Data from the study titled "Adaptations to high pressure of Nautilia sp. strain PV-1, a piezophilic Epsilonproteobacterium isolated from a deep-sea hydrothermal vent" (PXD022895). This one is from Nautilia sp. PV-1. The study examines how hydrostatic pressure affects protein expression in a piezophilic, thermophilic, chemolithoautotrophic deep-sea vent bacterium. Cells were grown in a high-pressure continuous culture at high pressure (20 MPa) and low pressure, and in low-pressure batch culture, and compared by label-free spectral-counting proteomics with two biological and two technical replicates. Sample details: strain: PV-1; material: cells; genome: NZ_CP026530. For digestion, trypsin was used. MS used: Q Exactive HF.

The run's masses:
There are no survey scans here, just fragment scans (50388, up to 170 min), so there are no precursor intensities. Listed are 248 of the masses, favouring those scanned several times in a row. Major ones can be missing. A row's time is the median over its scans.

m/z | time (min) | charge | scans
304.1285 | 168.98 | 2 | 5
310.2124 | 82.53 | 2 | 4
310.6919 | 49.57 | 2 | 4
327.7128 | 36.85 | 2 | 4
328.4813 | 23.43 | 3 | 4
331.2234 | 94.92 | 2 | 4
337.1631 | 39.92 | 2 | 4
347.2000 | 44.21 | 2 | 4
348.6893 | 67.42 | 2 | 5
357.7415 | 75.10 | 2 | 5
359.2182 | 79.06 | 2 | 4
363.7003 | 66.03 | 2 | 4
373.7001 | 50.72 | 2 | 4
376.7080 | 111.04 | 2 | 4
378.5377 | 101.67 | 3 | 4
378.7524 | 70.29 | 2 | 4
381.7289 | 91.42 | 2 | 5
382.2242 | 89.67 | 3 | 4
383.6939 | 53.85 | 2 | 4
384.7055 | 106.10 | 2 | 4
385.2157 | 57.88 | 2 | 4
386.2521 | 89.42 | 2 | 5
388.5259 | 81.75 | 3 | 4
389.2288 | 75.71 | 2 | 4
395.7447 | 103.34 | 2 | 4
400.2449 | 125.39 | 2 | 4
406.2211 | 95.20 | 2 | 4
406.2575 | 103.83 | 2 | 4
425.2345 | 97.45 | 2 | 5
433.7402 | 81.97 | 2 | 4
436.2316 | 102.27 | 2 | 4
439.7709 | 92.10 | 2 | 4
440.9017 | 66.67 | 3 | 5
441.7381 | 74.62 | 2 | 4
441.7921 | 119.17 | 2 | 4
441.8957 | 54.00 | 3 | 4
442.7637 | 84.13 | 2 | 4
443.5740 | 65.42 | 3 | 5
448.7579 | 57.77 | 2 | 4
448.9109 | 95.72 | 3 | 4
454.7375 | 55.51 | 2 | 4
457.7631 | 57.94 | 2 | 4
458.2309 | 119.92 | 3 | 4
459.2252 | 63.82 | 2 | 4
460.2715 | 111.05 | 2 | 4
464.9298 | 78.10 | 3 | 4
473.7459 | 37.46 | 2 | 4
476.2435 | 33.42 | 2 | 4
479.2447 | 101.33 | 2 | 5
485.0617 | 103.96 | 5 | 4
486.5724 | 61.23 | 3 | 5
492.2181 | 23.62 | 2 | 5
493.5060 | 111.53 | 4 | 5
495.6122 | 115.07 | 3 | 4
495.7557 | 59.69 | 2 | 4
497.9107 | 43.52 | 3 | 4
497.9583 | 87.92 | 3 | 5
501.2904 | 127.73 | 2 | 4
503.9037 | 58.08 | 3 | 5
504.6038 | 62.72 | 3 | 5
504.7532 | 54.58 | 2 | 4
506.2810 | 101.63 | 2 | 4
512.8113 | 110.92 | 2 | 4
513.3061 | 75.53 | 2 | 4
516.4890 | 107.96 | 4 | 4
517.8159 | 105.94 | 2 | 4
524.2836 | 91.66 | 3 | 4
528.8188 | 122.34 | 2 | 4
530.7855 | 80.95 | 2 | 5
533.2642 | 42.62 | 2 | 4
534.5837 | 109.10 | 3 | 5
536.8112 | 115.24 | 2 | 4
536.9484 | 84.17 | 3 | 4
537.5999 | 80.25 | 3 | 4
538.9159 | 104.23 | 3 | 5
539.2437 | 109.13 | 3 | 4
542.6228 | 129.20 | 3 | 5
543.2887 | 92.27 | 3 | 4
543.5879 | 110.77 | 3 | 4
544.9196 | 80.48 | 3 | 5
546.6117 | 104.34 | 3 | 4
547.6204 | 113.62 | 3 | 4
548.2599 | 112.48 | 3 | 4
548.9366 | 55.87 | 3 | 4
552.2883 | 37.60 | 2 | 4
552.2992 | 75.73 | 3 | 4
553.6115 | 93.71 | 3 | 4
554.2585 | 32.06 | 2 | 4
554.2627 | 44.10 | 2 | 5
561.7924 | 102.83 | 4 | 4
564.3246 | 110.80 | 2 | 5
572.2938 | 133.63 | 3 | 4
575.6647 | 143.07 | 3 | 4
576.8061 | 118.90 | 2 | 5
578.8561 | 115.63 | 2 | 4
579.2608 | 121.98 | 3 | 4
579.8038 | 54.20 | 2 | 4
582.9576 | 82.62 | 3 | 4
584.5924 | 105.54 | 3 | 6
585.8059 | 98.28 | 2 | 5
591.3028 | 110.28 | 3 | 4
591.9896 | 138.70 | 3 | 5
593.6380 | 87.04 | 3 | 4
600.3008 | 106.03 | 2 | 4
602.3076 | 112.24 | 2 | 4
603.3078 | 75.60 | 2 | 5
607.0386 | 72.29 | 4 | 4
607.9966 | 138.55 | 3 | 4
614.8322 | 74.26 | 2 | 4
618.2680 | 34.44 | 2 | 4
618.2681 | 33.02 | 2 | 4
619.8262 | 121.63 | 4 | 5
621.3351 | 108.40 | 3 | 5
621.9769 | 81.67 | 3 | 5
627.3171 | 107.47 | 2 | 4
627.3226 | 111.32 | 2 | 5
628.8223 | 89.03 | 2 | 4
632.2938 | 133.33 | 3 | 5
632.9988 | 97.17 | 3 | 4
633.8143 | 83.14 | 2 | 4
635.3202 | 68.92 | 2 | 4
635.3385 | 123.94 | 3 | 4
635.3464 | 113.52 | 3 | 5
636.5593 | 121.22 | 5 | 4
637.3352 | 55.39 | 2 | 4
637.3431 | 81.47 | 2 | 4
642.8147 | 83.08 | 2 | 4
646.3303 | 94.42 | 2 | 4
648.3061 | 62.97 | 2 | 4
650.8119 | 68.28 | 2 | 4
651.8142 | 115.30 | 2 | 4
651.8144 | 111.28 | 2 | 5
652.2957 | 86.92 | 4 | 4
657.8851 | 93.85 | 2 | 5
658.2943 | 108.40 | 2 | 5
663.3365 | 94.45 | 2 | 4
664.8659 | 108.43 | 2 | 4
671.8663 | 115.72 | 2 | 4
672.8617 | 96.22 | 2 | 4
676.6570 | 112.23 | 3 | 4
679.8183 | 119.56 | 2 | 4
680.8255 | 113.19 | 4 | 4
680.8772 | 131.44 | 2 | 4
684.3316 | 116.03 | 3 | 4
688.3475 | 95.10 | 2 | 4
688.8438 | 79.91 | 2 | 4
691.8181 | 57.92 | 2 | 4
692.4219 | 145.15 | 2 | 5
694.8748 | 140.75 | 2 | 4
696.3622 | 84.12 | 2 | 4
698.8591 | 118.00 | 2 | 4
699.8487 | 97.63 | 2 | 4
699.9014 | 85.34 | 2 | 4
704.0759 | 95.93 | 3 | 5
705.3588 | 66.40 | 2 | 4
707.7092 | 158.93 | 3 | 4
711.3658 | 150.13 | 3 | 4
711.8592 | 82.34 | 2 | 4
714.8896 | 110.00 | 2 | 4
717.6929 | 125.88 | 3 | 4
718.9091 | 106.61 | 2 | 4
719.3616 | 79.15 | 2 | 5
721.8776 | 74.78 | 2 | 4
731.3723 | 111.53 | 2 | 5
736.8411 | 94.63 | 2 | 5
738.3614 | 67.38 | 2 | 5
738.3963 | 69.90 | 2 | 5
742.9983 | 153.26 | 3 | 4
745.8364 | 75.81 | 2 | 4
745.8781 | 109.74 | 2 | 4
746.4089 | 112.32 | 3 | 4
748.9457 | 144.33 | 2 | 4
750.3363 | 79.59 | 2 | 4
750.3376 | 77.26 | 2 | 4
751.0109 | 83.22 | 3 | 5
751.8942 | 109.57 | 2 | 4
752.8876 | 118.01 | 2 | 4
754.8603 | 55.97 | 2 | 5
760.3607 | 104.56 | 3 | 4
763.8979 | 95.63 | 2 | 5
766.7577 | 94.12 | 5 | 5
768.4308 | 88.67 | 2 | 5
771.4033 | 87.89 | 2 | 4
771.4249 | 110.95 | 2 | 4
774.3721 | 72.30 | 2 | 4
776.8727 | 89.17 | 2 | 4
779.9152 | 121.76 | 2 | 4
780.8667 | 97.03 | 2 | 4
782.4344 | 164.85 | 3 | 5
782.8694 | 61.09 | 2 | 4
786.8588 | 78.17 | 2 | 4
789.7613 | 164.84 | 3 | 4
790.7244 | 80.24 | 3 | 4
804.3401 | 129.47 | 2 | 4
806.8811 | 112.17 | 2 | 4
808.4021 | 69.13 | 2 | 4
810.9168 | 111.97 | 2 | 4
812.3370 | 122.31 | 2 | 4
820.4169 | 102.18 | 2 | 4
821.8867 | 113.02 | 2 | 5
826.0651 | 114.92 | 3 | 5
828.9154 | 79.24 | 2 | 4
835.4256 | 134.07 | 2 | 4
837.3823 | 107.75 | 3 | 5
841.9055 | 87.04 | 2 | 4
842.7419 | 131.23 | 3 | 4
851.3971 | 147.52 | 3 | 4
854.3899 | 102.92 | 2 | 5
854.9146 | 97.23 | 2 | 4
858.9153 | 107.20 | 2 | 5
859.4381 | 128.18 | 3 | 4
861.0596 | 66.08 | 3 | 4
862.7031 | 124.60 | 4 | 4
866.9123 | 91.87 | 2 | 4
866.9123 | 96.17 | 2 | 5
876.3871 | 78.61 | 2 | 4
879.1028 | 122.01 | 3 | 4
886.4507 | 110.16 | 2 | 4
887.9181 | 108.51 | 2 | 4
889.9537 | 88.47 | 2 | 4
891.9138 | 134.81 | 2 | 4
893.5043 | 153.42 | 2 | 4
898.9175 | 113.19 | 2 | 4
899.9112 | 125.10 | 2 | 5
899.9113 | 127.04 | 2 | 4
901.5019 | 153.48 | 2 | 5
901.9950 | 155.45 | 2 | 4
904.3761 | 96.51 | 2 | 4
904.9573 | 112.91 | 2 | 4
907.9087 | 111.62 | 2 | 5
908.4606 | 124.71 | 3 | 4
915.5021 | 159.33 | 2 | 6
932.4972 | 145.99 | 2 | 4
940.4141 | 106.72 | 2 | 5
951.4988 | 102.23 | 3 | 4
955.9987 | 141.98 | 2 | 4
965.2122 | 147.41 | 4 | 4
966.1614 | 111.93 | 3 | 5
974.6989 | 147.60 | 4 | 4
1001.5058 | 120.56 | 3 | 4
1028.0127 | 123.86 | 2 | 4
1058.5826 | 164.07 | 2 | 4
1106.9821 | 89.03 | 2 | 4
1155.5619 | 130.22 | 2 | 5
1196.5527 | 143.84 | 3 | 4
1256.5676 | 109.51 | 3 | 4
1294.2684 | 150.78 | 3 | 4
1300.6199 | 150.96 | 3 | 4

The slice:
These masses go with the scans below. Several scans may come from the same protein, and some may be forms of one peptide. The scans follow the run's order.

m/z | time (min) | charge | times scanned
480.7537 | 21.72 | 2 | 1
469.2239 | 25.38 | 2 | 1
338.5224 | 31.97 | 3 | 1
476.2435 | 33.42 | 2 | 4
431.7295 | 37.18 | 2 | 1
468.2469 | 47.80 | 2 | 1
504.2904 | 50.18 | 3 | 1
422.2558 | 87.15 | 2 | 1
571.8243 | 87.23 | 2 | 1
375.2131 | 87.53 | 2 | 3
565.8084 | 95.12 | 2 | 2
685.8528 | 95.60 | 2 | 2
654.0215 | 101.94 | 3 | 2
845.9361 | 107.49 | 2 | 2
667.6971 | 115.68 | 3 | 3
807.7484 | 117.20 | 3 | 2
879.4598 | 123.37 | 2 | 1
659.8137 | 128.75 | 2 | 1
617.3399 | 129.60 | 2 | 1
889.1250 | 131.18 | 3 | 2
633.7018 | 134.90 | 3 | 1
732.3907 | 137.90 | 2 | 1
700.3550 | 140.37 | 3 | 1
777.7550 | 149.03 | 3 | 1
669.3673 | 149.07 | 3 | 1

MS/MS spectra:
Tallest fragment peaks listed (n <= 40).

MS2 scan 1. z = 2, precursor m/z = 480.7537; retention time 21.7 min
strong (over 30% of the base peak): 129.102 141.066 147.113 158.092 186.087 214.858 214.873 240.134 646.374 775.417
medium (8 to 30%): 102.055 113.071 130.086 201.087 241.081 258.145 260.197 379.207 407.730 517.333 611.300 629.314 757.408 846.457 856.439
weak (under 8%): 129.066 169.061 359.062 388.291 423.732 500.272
Best hit: unassigned

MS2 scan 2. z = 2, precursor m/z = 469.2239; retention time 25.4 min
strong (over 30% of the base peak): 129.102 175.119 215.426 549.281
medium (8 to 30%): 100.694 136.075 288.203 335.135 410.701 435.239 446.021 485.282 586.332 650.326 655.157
Best hit: EGTTNM(ox)IR [99%]
Fragment matches: {"y1": 175.12, "y2": 288.20, "y3": 435.24, "y4-CH4SO": 485.28, "y4": 549.28, "y5-CH4SO": 586.33, "y5": 650.33}

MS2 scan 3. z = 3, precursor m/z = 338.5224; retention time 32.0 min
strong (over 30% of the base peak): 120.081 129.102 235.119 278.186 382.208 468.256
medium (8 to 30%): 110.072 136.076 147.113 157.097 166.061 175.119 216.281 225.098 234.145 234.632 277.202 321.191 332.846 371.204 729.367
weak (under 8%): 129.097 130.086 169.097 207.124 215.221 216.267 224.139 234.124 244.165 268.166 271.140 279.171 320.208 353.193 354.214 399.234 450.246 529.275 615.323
Best hit: KGVNFPHSK [99%]
Fragment matches: {"imm H": 110.07, "imm F": 120.08, "y1-H2O": 129.10, "y1-NH3": 130.09, "y1": 147.11, "int(GV)": 157.10, "b2-NH3": 169.10, "int(PH-CO)": 207.12, "int(HS)": 225.10, "y2": 234.15, "y4++": 234.63, "int(PH)": 235.12, "b3-NH3": 268.17, "int(GVN)": 271.14, "parent-NH3+++": 332.85, "y3-H2O": 353.19, "y3": 371.20, "b4-NH3": 382.21, "b4": 399.23, "y4-H2O": 450.25, "y4": 468.26, "b5-NH3": 529.28, "y5": 615.32, "y6": 729.37}

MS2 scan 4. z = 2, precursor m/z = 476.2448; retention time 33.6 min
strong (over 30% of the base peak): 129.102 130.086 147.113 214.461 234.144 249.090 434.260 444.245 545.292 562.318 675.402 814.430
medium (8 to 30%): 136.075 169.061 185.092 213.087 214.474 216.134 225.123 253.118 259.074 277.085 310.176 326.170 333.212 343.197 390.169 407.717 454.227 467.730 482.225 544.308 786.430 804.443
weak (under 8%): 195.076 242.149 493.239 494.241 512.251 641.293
Best hit: M(ox)ELQTVSK [99%]
Fragment matches: {"y1-H2O": 129.10, "y1-NH3": 130.09, "y1": 147.11, "b2-CH4SO": 213.09, "y2-H2O": 216.13, "y2": 234.14, "int(LQ)": 242.15, "a2": 249.09, "b2-H2O": 259.07, "b2": 277.09, "b3-CH4SO": 326.17, "y3": 333.21, "int(LQT)": 343.20, "b3": 390.17, "y4": 434.26, "parent-CH4SO++": 444.25, "b4-CH4SO": 454.23, "parent-NH3++": 467.73, "y5-H2O": 544.31, "y5-NH3": 545.29, "y5": 562.32, "y6": 675.40, "y7-H2O": 786.43, "y7": 804.44}

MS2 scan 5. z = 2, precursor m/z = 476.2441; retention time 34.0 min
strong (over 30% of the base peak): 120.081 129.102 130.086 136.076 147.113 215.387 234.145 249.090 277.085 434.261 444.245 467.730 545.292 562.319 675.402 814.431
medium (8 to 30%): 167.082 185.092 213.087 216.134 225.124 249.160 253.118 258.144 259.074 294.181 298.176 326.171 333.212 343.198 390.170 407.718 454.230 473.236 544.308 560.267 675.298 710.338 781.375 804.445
The same precursor as scan 4 and at about the same time. Shared peaks include that scan's b3, y1, y2, y3, y4, y5, y6 and y7.
Best hit: M(ox)ELQTVSK [99%]
Fragment matches: {"y1-H2O": 129.10, "y1-NH3": 130.09, "y1": 147.11, "b2-CH4SO": 213.09, "y2-H2O": 216.13, "y2": 234.15, "a2": 249.09, "b2-H2O": 259.07, "b2": 277.09, "b3-CH4SO": 326.17, "y3": 333.21, "int(LQT)": 343.20, "b3": 390.17, "y4": 434.26, "parent-CH4SO++": 444.25, "b4-CH4SO": 454.23, "parent-NH3++": 467.73, "y5-H2O": 544.31, "y5-NH3": 545.29, "y5": 562.32, "y6": 675.40, "y7": 804.45}

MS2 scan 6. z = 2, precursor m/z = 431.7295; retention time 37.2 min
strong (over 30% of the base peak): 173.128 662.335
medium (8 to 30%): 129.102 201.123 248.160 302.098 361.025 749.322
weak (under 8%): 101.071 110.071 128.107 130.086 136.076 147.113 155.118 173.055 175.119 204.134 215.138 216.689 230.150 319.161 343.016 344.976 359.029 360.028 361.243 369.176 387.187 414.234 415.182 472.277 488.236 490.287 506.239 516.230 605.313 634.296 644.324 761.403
Best hit: TVGDEITK [99%]
Fragment matches: {"y1-H2O": 129.10, "y1-NH3": 130.09, "y1": 147.11, "int(GD)": 173.06, "a2": 173.13, "b2": 201.12, "int(IT)": 215.14, "a3": 230.15, "y2": 248.16, "int(GDE)": 302.10, "y3": 361.24, "int(GDEI)": 415.18, "y4-H2O": 472.28, "y4": 490.29, "y5": 605.31, "y6-H2O": 644.32, "y6": 662.34, "y7": 761.40}

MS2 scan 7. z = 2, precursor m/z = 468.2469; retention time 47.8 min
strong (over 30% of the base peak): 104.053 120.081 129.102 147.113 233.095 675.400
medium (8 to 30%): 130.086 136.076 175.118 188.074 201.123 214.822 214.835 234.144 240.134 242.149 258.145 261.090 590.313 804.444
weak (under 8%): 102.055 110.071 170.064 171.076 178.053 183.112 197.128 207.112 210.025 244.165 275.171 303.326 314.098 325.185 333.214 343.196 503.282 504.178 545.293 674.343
Compared with scan 5, this peptide measures about 15.99 Da lighter. Shared peaks include that scan's y1, y2, y3, y6 and y7. Shifted by that mass: that scan's b2 to 261.09.
Best hit: MELQTVSK [98%]
Fragment matches: {"imm E": 102.06, "imm M": 104.05, "y1-H2O": 129.10, "y1-NH3": 130.09, "y1": 147.11, "a2": 233.10, "y2": 234.14, "b2": 261.09, "int(LQT-H2O)": 325.19, "y3": 333.21, "int(LQT)": 343.20, "y5-NH3": 545.29, "y6": 675.40, "y7": 804.44}

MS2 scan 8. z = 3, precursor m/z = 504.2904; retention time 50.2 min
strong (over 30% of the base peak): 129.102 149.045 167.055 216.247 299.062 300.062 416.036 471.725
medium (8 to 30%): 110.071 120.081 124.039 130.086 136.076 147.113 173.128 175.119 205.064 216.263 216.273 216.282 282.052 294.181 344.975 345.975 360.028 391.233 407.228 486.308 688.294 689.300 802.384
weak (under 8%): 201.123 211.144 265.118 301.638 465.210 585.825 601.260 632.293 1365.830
Best hit: none found

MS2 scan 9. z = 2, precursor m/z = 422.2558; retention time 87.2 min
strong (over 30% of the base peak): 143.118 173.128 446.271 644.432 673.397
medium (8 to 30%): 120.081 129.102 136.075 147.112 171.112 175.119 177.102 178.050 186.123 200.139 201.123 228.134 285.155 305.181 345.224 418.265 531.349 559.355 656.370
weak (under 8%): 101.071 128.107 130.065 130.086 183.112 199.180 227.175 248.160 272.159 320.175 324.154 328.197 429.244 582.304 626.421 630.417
Best hit: GLNLTGLR [98%]
Fragment matches: {"a2": 143.12, "b2": 171.11, "y1": 175.12, "int(LN-CO)": 200.14, "int(LN)": 228.13, "int(LTG)": 272.16, "b3": 285.16, "y3-NH3": 328.20, "y3": 345.22, "y4-NH3": 429.24, "y4": 446.27, "y5": 559.36, "y6-NH3": 656.37, "y6": 673.40}

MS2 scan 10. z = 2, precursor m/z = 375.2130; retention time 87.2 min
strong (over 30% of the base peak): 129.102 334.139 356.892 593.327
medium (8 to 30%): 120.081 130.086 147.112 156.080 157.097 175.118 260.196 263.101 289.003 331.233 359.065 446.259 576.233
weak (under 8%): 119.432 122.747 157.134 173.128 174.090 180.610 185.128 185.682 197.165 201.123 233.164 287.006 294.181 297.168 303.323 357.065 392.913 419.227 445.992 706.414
Best hit: GVFDALK [90%]
Fragment matches: {"imm F": 120.08, "a2": 129.10, "y1-NH3": 130.09, "y1": 147.11, "b2": 157.10, "int(AL-CO)": 157.13, "int(AL)": 185.13, "y2": 260.20, "int(FD)": 263.10, "y5++": 297.17, "y3": 331.23, "int(FDA)": 334.14, "y4": 446.26, "y5": 593.33}

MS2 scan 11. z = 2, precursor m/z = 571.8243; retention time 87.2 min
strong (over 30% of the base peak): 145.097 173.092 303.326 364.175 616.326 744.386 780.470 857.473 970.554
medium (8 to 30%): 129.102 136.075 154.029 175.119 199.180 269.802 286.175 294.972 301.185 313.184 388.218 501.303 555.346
Best hit: TAILQDISGPK [99%]
Fragment matches: {"y1-H2O": 129.10, "a2": 145.10, "b2": 173.09, "b3": 286.18, "y3": 301.19, "y4": 388.22, "y5": 501.30, "y6": 616.33, "y7": 744.39, "y8": 857.47, "y9": 970.55}

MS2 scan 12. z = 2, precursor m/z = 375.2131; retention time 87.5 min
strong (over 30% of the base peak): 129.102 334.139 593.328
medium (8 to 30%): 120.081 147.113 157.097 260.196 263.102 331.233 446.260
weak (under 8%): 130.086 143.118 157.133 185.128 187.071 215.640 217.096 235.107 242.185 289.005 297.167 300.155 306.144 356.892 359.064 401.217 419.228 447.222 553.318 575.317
The same precursor as scan 10 and at about the same time. Recurring here: that scan's b2, y1, y2, y3, y4, y5 and y5++.
Best hit: GVFDALK [90%]
Fragment matches: {"imm F": 120.08, "a2": 129.10, "y1-NH3": 130.09, "y1": 147.11, "b2": 157.10, "int(AL-CO)": 157.13, "int(AL)": 185.13, "int(DA)": 187.07, "int(FD-CO)": 235.11, "y2-H2O": 242.19, "y2": 260.20, "int(FD)": 263.10, "y5++": 297.17, "int(DAL)": 300.16, "y3": 331.23, "int(FDA)": 334.14, "y4": 446.26, "int(FDAL)": 447.22, "y5-H2O": 575.32, "y5": 593.33}

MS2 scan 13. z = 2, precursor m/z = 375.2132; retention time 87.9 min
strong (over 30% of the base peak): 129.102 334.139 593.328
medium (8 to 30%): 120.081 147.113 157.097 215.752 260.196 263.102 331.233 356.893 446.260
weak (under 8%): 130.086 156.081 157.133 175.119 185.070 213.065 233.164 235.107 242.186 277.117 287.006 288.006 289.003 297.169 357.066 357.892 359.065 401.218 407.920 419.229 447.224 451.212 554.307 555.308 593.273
Same precursor as scan 12 and at about the same time. The peaks in common include scan 12's b2, y1, y2, y3, y4, y5 and y5++.
Best hit: GVFDALK [85%]
Fragment matches: {"imm F": 120.08, "a2": 129.10, "y1-NH3": 130.09, "y1": 147.11, "b2": 157.10, "int(FD-CO)": 235.11, "y2-H2O": 242.19, "y2": 260.20, "int(FD)": 263.10, "y5++": 297.17, "y3": 331.23, "int(FDA)": 334.14, "y4": 446.26, "int(FDAL)": 447.22, "y5": 593.33}

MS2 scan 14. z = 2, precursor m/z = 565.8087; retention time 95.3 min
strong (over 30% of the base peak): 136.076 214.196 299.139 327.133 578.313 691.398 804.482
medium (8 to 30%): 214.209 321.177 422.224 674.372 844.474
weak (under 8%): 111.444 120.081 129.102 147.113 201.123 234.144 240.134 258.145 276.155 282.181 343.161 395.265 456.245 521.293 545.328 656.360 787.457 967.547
Best hit: GDLGIEVGIEK picked at isotope +1 [90%]
Fragment matches: {"y1-H2O": 129.10, "y1": 147.11, "a3": 258.15, "y2": 276.16, "b4": 343.16, "b5": 456.25, "y5": 545.33, "y6-H2O": 656.36, "y6": 674.37, "y7": 787.46, "y8": 844.47}

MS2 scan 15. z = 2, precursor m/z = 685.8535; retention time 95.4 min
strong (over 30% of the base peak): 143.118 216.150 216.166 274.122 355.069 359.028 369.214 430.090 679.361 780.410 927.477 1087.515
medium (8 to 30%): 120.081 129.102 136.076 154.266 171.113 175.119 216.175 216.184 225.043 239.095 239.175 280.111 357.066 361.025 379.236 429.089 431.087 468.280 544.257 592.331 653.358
Best hit: GIIC(cam)FTSSGTTVK [98%]
Fragment matches: {"imm F": 120.08, "y1-H2O": 129.10, "a2": 143.12, "b2": 171.11, "int(IC(cam))": 274.12, "y10++": 544.26, "y6": 592.33, "y7": 679.36, "y8": 780.41, "y9": 927.48, "y10": 1087.52}

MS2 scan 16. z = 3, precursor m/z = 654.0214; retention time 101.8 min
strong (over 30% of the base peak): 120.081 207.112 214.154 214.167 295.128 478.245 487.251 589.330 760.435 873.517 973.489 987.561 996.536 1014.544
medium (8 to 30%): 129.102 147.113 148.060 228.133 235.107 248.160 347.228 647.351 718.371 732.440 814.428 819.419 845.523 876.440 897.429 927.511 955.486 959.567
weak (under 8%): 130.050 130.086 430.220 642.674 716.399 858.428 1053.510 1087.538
Best hit: IREFTLINPGTEGGGAVTK [99%]
Fragment matches: {"imm F": 120.08, "y1-H2O": 129.10, "y1-NH3": 130.09, "y1": 147.11, "int(IN)": 228.13, "y2": 248.16, "y3": 347.23, "y11-H2O++": 478.25, "y11++": 487.25, "y7": 589.33, "b5": 647.35, "y8": 718.37, "a6": 732.44, "b6": 760.44, "y9": 819.42, "a7": 845.52, "y10-H2O": 858.43, "b7": 873.52, "y10": 876.44, "y11-H2O": 955.49, "a8": 959.57, "y11": 973.49, "b8": 987.56, "y12": 1087.54}

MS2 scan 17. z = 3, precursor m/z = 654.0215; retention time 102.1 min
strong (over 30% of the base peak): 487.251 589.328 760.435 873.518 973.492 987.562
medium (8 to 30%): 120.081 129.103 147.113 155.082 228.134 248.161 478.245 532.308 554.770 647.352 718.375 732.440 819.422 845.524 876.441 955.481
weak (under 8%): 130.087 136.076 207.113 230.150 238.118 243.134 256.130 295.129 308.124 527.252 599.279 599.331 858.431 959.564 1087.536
Same precursor as scan 16 and at about the same time. Shared peaks include scan 16's y2, y7, y8, y9, y10, y11, y11++ and y12.
Best hit: IREFTLINPGTEGGGAVTK [99%]
Fragment matches: {"imm F": 120.08, "y1-H2O": 129.10, "y1-NH3": 130.09, "y1": 147.11, "int(PG)": 155.08, "int(IN)": 228.13, "y2-H2O": 230.15, "int(PGT-H2O)": 238.12, "y2": 248.16, "int(PGT)": 256.13, "y11-H2O++": 478.25, "y11++": 487.25, "y6": 532.31, "y7": 589.33, "b5": 647.35, "y8": 718.38, "a6": 732.44, "b6": 760.44, "y9": 819.42, "a7": 845.52, "y10-H2O": 858.43, "b7": 873.52, "y10": 876.44, "y11-H2O": 955.48, "a8": 959.56, "y11": 973.49, "b8": 987.56, "y12": 1087.54}

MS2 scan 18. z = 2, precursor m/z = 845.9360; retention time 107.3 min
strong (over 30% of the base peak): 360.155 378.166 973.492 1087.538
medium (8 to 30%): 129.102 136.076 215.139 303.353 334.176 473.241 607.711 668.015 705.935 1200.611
Best hit: EFTLINPGTEGGGAVTK [90%]
Fragment matches: {"y1-H2O": 129.10, "int(TL)": 215.14, "b3-H2O": 360.16, "b3": 378.17, "b4-H2O": 473.24, "b9": 973.49, "y12": 1087.54, "y13": 1200.61}

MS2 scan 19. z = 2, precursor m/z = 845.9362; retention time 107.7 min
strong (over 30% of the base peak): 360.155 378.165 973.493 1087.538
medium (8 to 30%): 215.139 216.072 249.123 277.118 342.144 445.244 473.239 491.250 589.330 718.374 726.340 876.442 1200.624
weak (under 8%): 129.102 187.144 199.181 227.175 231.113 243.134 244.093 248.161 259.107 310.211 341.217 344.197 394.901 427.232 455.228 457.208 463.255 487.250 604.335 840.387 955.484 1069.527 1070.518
Same precursor as scan 18 and at about the same time. The peaks in common include scan 18's b3, b9, y12 and y13.
Best hit: EFTLINPGTEGGGAVTK [99%]
Fragment matches: {"y1-H2O": 129.10, "int(TL-CO)": 187.14, "int(LI-CO)": 199.18, "int(TL)": 215.14, "int(LI)": 227.18, "int(EGG)": 244.09, "y2": 248.16, "a2": 249.12, "b2-H2O": 259.11, "b2": 277.12, "int(LIN)": 341.22, "b3-H2O": 360.16, "b3": 378.17, "a4": 463.26, "b4-H2O": 473.24, "y11++": 487.25, "b4": 491.25, "y7": 589.33, "b5": 604.34, "b6": 718.37, "y10": 876.44, "b9-H2O": 955.48, "b9": 973.49, "y12-H2O": 1069.53, "y12-NH3": 1070.52, "y12": 1087.54, "y13": 1200.62}

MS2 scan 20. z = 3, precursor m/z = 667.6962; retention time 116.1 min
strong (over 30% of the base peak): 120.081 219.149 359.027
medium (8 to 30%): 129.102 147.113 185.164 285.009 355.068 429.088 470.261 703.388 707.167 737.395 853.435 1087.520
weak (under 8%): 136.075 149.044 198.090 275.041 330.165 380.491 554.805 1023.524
Best hit: unassigned

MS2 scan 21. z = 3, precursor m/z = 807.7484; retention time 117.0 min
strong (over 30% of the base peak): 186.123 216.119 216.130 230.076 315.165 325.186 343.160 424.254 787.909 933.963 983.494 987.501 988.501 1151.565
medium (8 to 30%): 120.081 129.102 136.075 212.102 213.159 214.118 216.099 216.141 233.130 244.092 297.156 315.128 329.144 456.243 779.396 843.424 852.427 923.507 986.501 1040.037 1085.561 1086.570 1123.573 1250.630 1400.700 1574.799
Best hit: unassigned

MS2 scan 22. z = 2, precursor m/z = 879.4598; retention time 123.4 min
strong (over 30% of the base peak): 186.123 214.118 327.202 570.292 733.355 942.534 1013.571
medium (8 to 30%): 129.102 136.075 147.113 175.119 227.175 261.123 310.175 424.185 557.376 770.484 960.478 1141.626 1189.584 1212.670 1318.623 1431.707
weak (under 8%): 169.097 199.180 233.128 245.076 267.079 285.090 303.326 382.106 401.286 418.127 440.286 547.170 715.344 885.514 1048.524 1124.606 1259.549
Best hit: NVILETQNIYPYYK [99%]
Fragment matches: {"y1-H2O": 129.10, "imm Y": 136.08, "y1": 147.11, "a2": 186.12, "int(IL-CO)": 199.18, "b2": 214.12, "int(IL)": 227.18, "int(YP-CO)": 233.13, "int(YP)": 261.12, "y2": 310.18, "b3": 327.20, "int(YPY)": 424.19, "b4": 440.29, "y4": 570.29, "y5": 733.36, "y7": 960.48, "y9": 1189.58, "y10": 1318.62, "y11": 1431.71}

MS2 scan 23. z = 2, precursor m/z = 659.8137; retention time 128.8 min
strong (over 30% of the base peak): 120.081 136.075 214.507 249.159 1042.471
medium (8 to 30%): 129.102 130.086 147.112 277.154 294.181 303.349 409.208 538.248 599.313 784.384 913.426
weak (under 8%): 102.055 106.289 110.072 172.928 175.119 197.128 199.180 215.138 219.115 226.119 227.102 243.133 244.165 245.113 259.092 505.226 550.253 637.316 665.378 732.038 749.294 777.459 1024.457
Best hit: YLEEFVEDFK [99%]
Fragment matches: {"imm E": 102.06, "imm F": 120.08, "y1-H2O": 129.10, "y1-NH3": 130.09, "imm Y": 136.08, "y1": 147.11, "int(LE-CO)": 215.14, "int(LE)": 243.13, "a2": 249.16, "int(EE)": 259.09, "b2": 277.15, "y2": 294.18, "y3": 409.21, "int(EEFV)": 505.23, "y4": 538.25, "y5": 637.32, "y6": 784.38, "y7": 913.43, "y8-H2O": 1024.46, "y8": 1042.47}

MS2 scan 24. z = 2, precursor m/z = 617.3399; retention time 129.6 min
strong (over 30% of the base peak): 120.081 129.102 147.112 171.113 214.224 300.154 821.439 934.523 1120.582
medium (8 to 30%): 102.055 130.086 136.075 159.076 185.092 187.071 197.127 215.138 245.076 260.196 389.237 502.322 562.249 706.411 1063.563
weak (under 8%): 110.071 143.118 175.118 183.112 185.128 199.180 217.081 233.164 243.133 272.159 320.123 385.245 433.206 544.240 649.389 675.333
Best hit: IGEIN(deam)GFLELK [99%]
Fragment matches: {"imm E": 102.06, "imm F": 120.08, "y1-H2O": 129.10, "y1-NH3": 130.09, "a2": 143.12, "y1": 147.11, "int(GE-CO)": 159.08, "b2": 171.11, "int(GE)": 187.07, "int(EI-CO)": 215.14, "int(EI)": 243.13, "y2": 260.20, "a3": 272.16, "b3": 300.15, "int(N(deam)GF)": 320.12, "y3": 389.24, "int(IN(deam)GF)": 433.21, "y4": 502.32, "y5": 649.39, "y6": 706.41, "y7": 821.44, "y8": 934.52, "y9": 1063.56, "y10": 1120.58}

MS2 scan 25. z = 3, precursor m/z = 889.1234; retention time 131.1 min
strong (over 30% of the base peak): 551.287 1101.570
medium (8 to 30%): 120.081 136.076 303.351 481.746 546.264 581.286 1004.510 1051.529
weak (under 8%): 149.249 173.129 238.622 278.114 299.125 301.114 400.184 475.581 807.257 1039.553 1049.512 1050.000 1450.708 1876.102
Best hit: IGAHAMIGGASAVAQDIPPFTIAEGNR picked at isotope +1 [60%]
Fragment matches: {"imm F": 120.08, "int(EGN)": 301.11, "y5": 546.26, "y10++": 551.29, "b6": 581.29, "y9": 1004.51, "b22-NH3++": 1051.53, "y10": 1101.57, "b16": 1450.71}

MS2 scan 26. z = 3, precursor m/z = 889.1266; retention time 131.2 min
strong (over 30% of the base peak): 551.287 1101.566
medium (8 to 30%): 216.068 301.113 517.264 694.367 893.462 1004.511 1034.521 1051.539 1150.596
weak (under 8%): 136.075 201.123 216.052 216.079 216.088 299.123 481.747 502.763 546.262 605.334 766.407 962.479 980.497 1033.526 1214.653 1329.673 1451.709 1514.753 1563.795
Best hit: IGAHAMIGGASAVAQDIPPFTIAEGNR picked at isotope +1 [90%]
Fragment matches: {"int(EGN)": 301.11, "y9++": 502.76, "y5": 546.26, "y10++": 551.29, "b7": 694.37, "y17++": 893.46, "y9": 1004.51, "y21-H2O++": 1033.53, "b22-NH3++": 1051.54, "y10": 1101.57, "y11": 1214.65, "y12": 1329.67, "b17": 1563.80}

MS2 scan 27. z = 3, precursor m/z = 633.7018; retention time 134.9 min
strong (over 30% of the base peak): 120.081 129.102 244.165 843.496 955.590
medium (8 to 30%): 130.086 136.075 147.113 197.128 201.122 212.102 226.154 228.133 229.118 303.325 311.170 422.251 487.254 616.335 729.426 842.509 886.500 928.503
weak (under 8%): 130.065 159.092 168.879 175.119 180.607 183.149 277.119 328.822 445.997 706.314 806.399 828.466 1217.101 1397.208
Best hit: KLNMVWGVKPLFEIPK [90%]
Fragment matches: {"imm F": 120.08, "y1-H2O": 129.10, "y1-NH3": 130.09, "y1": 147.11, "imm W": 159.09, "y2-H2O": 226.15, "y2": 244.17, "y7++": 422.25, "int(PLFE)": 487.25, "y5-NH3": 616.34, "b14++": 828.47, "y7": 843.50, "b8": 928.50}

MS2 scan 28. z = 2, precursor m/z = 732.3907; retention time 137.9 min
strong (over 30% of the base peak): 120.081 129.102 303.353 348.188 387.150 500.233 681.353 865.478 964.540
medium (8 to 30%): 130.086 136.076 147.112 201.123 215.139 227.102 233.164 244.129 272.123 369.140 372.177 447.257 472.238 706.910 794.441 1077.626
Best hit: N(deam)GVDIVAISFVNSK [98%]
Fragment matches: {"imm F": 120.08, "y1-H2O": 129.10, "y1-NH3": 130.09, "y1": 147.11, "int(IS)": 201.12, "a3": 244.13, "b3": 272.12, "y3": 348.19, "b4-H2O": 369.14, "b4": 387.15, "y4": 447.26, "a5": 472.24, "b5": 500.23, "y6": 681.35, "y7": 794.44, "y8": 865.48, "y9": 964.54, "y10": 1077.63}

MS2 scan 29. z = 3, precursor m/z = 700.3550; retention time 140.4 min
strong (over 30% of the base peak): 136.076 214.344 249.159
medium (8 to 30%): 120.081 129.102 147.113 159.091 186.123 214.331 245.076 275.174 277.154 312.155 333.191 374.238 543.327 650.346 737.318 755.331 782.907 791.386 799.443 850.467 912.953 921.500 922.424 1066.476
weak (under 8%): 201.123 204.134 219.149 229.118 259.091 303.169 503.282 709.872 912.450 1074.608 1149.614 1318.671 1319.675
Compared with scan 23, the neutral mass is about 780.43 Da heavier. The peaks in common include that scan's b2 and y1. Moved by the same mass: scan 23's y2 to 1074.61 (y9 here), y4 to 1318.67 (y11 here).
Best hit: YLEEFVEDFKANAPIWK [98%]
Fragment matches: {"imm F": 120.08, "y1-H2O": 129.10, "imm Y": 136.08, "y1": 147.11, "imm W": 159.09, "int(VE-CO)": 201.12, "int(VE)": 229.12, "int(ED)": 245.08, "a2": 249.16, "int(EE)": 259.09, "b2": 277.15, "y2": 333.19, "y4": 543.33, "y13++": 782.91, "y7": 799.44, "y9": 1074.61, "y11": 1318.67, "y11 M+1": 1319.68}

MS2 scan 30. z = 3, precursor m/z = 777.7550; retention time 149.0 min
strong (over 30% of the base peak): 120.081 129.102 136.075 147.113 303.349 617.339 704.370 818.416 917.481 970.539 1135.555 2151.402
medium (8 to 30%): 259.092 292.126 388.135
Best hit: KPVITATQMLLSMVNSPFPTR [90%]
Fragment matches: {"imm F": 120.08, "y5": 617.34, "y6": 704.37, "y7": 818.42, "y8": 917.48, "b9": 970.54, "y10": 1135.56}

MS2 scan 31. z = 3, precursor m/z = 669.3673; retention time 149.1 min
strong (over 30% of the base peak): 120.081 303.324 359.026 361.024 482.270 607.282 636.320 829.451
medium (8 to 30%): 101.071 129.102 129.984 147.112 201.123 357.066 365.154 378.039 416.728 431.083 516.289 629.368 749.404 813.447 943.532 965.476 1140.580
Best hit: HVWVNITDVLSFLPHTK [90%]
Fragment matches: {"imm F": 120.08, "y1-H2O": 129.10, "y1": 147.11, "b7-H2O++": 416.73, "y4": 482.27, "b5": 636.32, "b6": 749.40, "y7": 829.45, "b8": 965.48}

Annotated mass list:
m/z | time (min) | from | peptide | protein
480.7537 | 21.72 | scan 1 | no label | -
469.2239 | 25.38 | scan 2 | EGTTNM(ox)IR | pyk
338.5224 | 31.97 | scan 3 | KGVNFPHSK | pyk
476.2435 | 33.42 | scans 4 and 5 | M(ox)ELQTVSK | Phosphate transporter (B9L7X7)
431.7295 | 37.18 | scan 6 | TVGDEITK | Phosphate transporter (B9L7X7)
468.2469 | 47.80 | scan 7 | MELQTVSK | Phosphate transporter (B9L7X7)
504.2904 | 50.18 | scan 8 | no label | -
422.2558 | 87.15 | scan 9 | GLNLTGLR | lpxA
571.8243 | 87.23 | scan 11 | TAILQDISGPK | pyk
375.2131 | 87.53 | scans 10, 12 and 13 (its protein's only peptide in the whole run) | GVFDALK | Na+/H+ antiporter NhaD (B9L9S6) (rests on one peptide)
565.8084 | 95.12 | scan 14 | GDLGIEVGIEK picked at isotope +1 | pyk
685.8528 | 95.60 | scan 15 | GIIC(cam)FTSSGTTVK | pyk
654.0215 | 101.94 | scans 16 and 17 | IREFTLINPGTEGGGAVTK | lpxA
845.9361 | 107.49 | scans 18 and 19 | EFTLINPGTEGGGAVTK | lpxA
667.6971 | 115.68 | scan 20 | no label | -
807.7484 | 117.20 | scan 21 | no label | -
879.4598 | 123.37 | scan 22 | NVILETQNIYPYYK | pyk
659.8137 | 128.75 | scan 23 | YLEEFVEDFK | moaE
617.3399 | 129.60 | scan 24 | IGEIN(deam)GFLELK | pyk
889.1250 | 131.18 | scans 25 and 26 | IGAHAMIGGASAVAQDIPPFTIAEGNR picked at isotope +1 | lpxA
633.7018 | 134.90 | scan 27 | KLNMVWGVKPLFEIPK | pyk
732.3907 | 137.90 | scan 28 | N(deam)GVDIVAISFVNSK | pyk
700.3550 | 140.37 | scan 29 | YLEEFVEDFKANAPIWK | moaE
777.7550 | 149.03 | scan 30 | KPVITATQMLLSMVNSPFPTR | pyk
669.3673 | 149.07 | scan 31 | HVWVNITDVLSFLPHTK | Phosphate transporter (B9L7X7)

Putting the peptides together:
- Scans 2, 3, 11, 14, 15, 22, 24, 27, 28 and 30: 10 peptides of Pyruvate kinase (pyk, B9L8K7, Nautilia profundicola). These scans cover residues 59-69, 72-82, 150-158, 178-191, 238-248, 265-285, 323-336, 361-373, 396-411 and 449-456 of its 460 residues.
- Scans 4, 5, 6, 7 and 31: 3 peptides of Phosphate transporter (NAMH_0312, B9L7X7, Nautilia profundicola). These scans cover residues 1-8, 246-262 and 375-382 of its 539 residues.
- Scans 9, 16, 17, 18, 19 and 26: 4 peptides of Acyl-[acyl-carrier-protein]--UDP-N-acetylglucosamine O-acyltransferase (lpxA, B9L772, Nautilia profundicola). These scans cover residues 86-104, 159-185 and 190-197 of its 259 residues. Scan 25 may belong here too.
- Scans 23 and 29: 2 peptides of Molybdopterin synthase catalytic subunit (moaE, B9L7D2, Nautilia profundicola). These scans cover residues 101-117 of its 144 residues.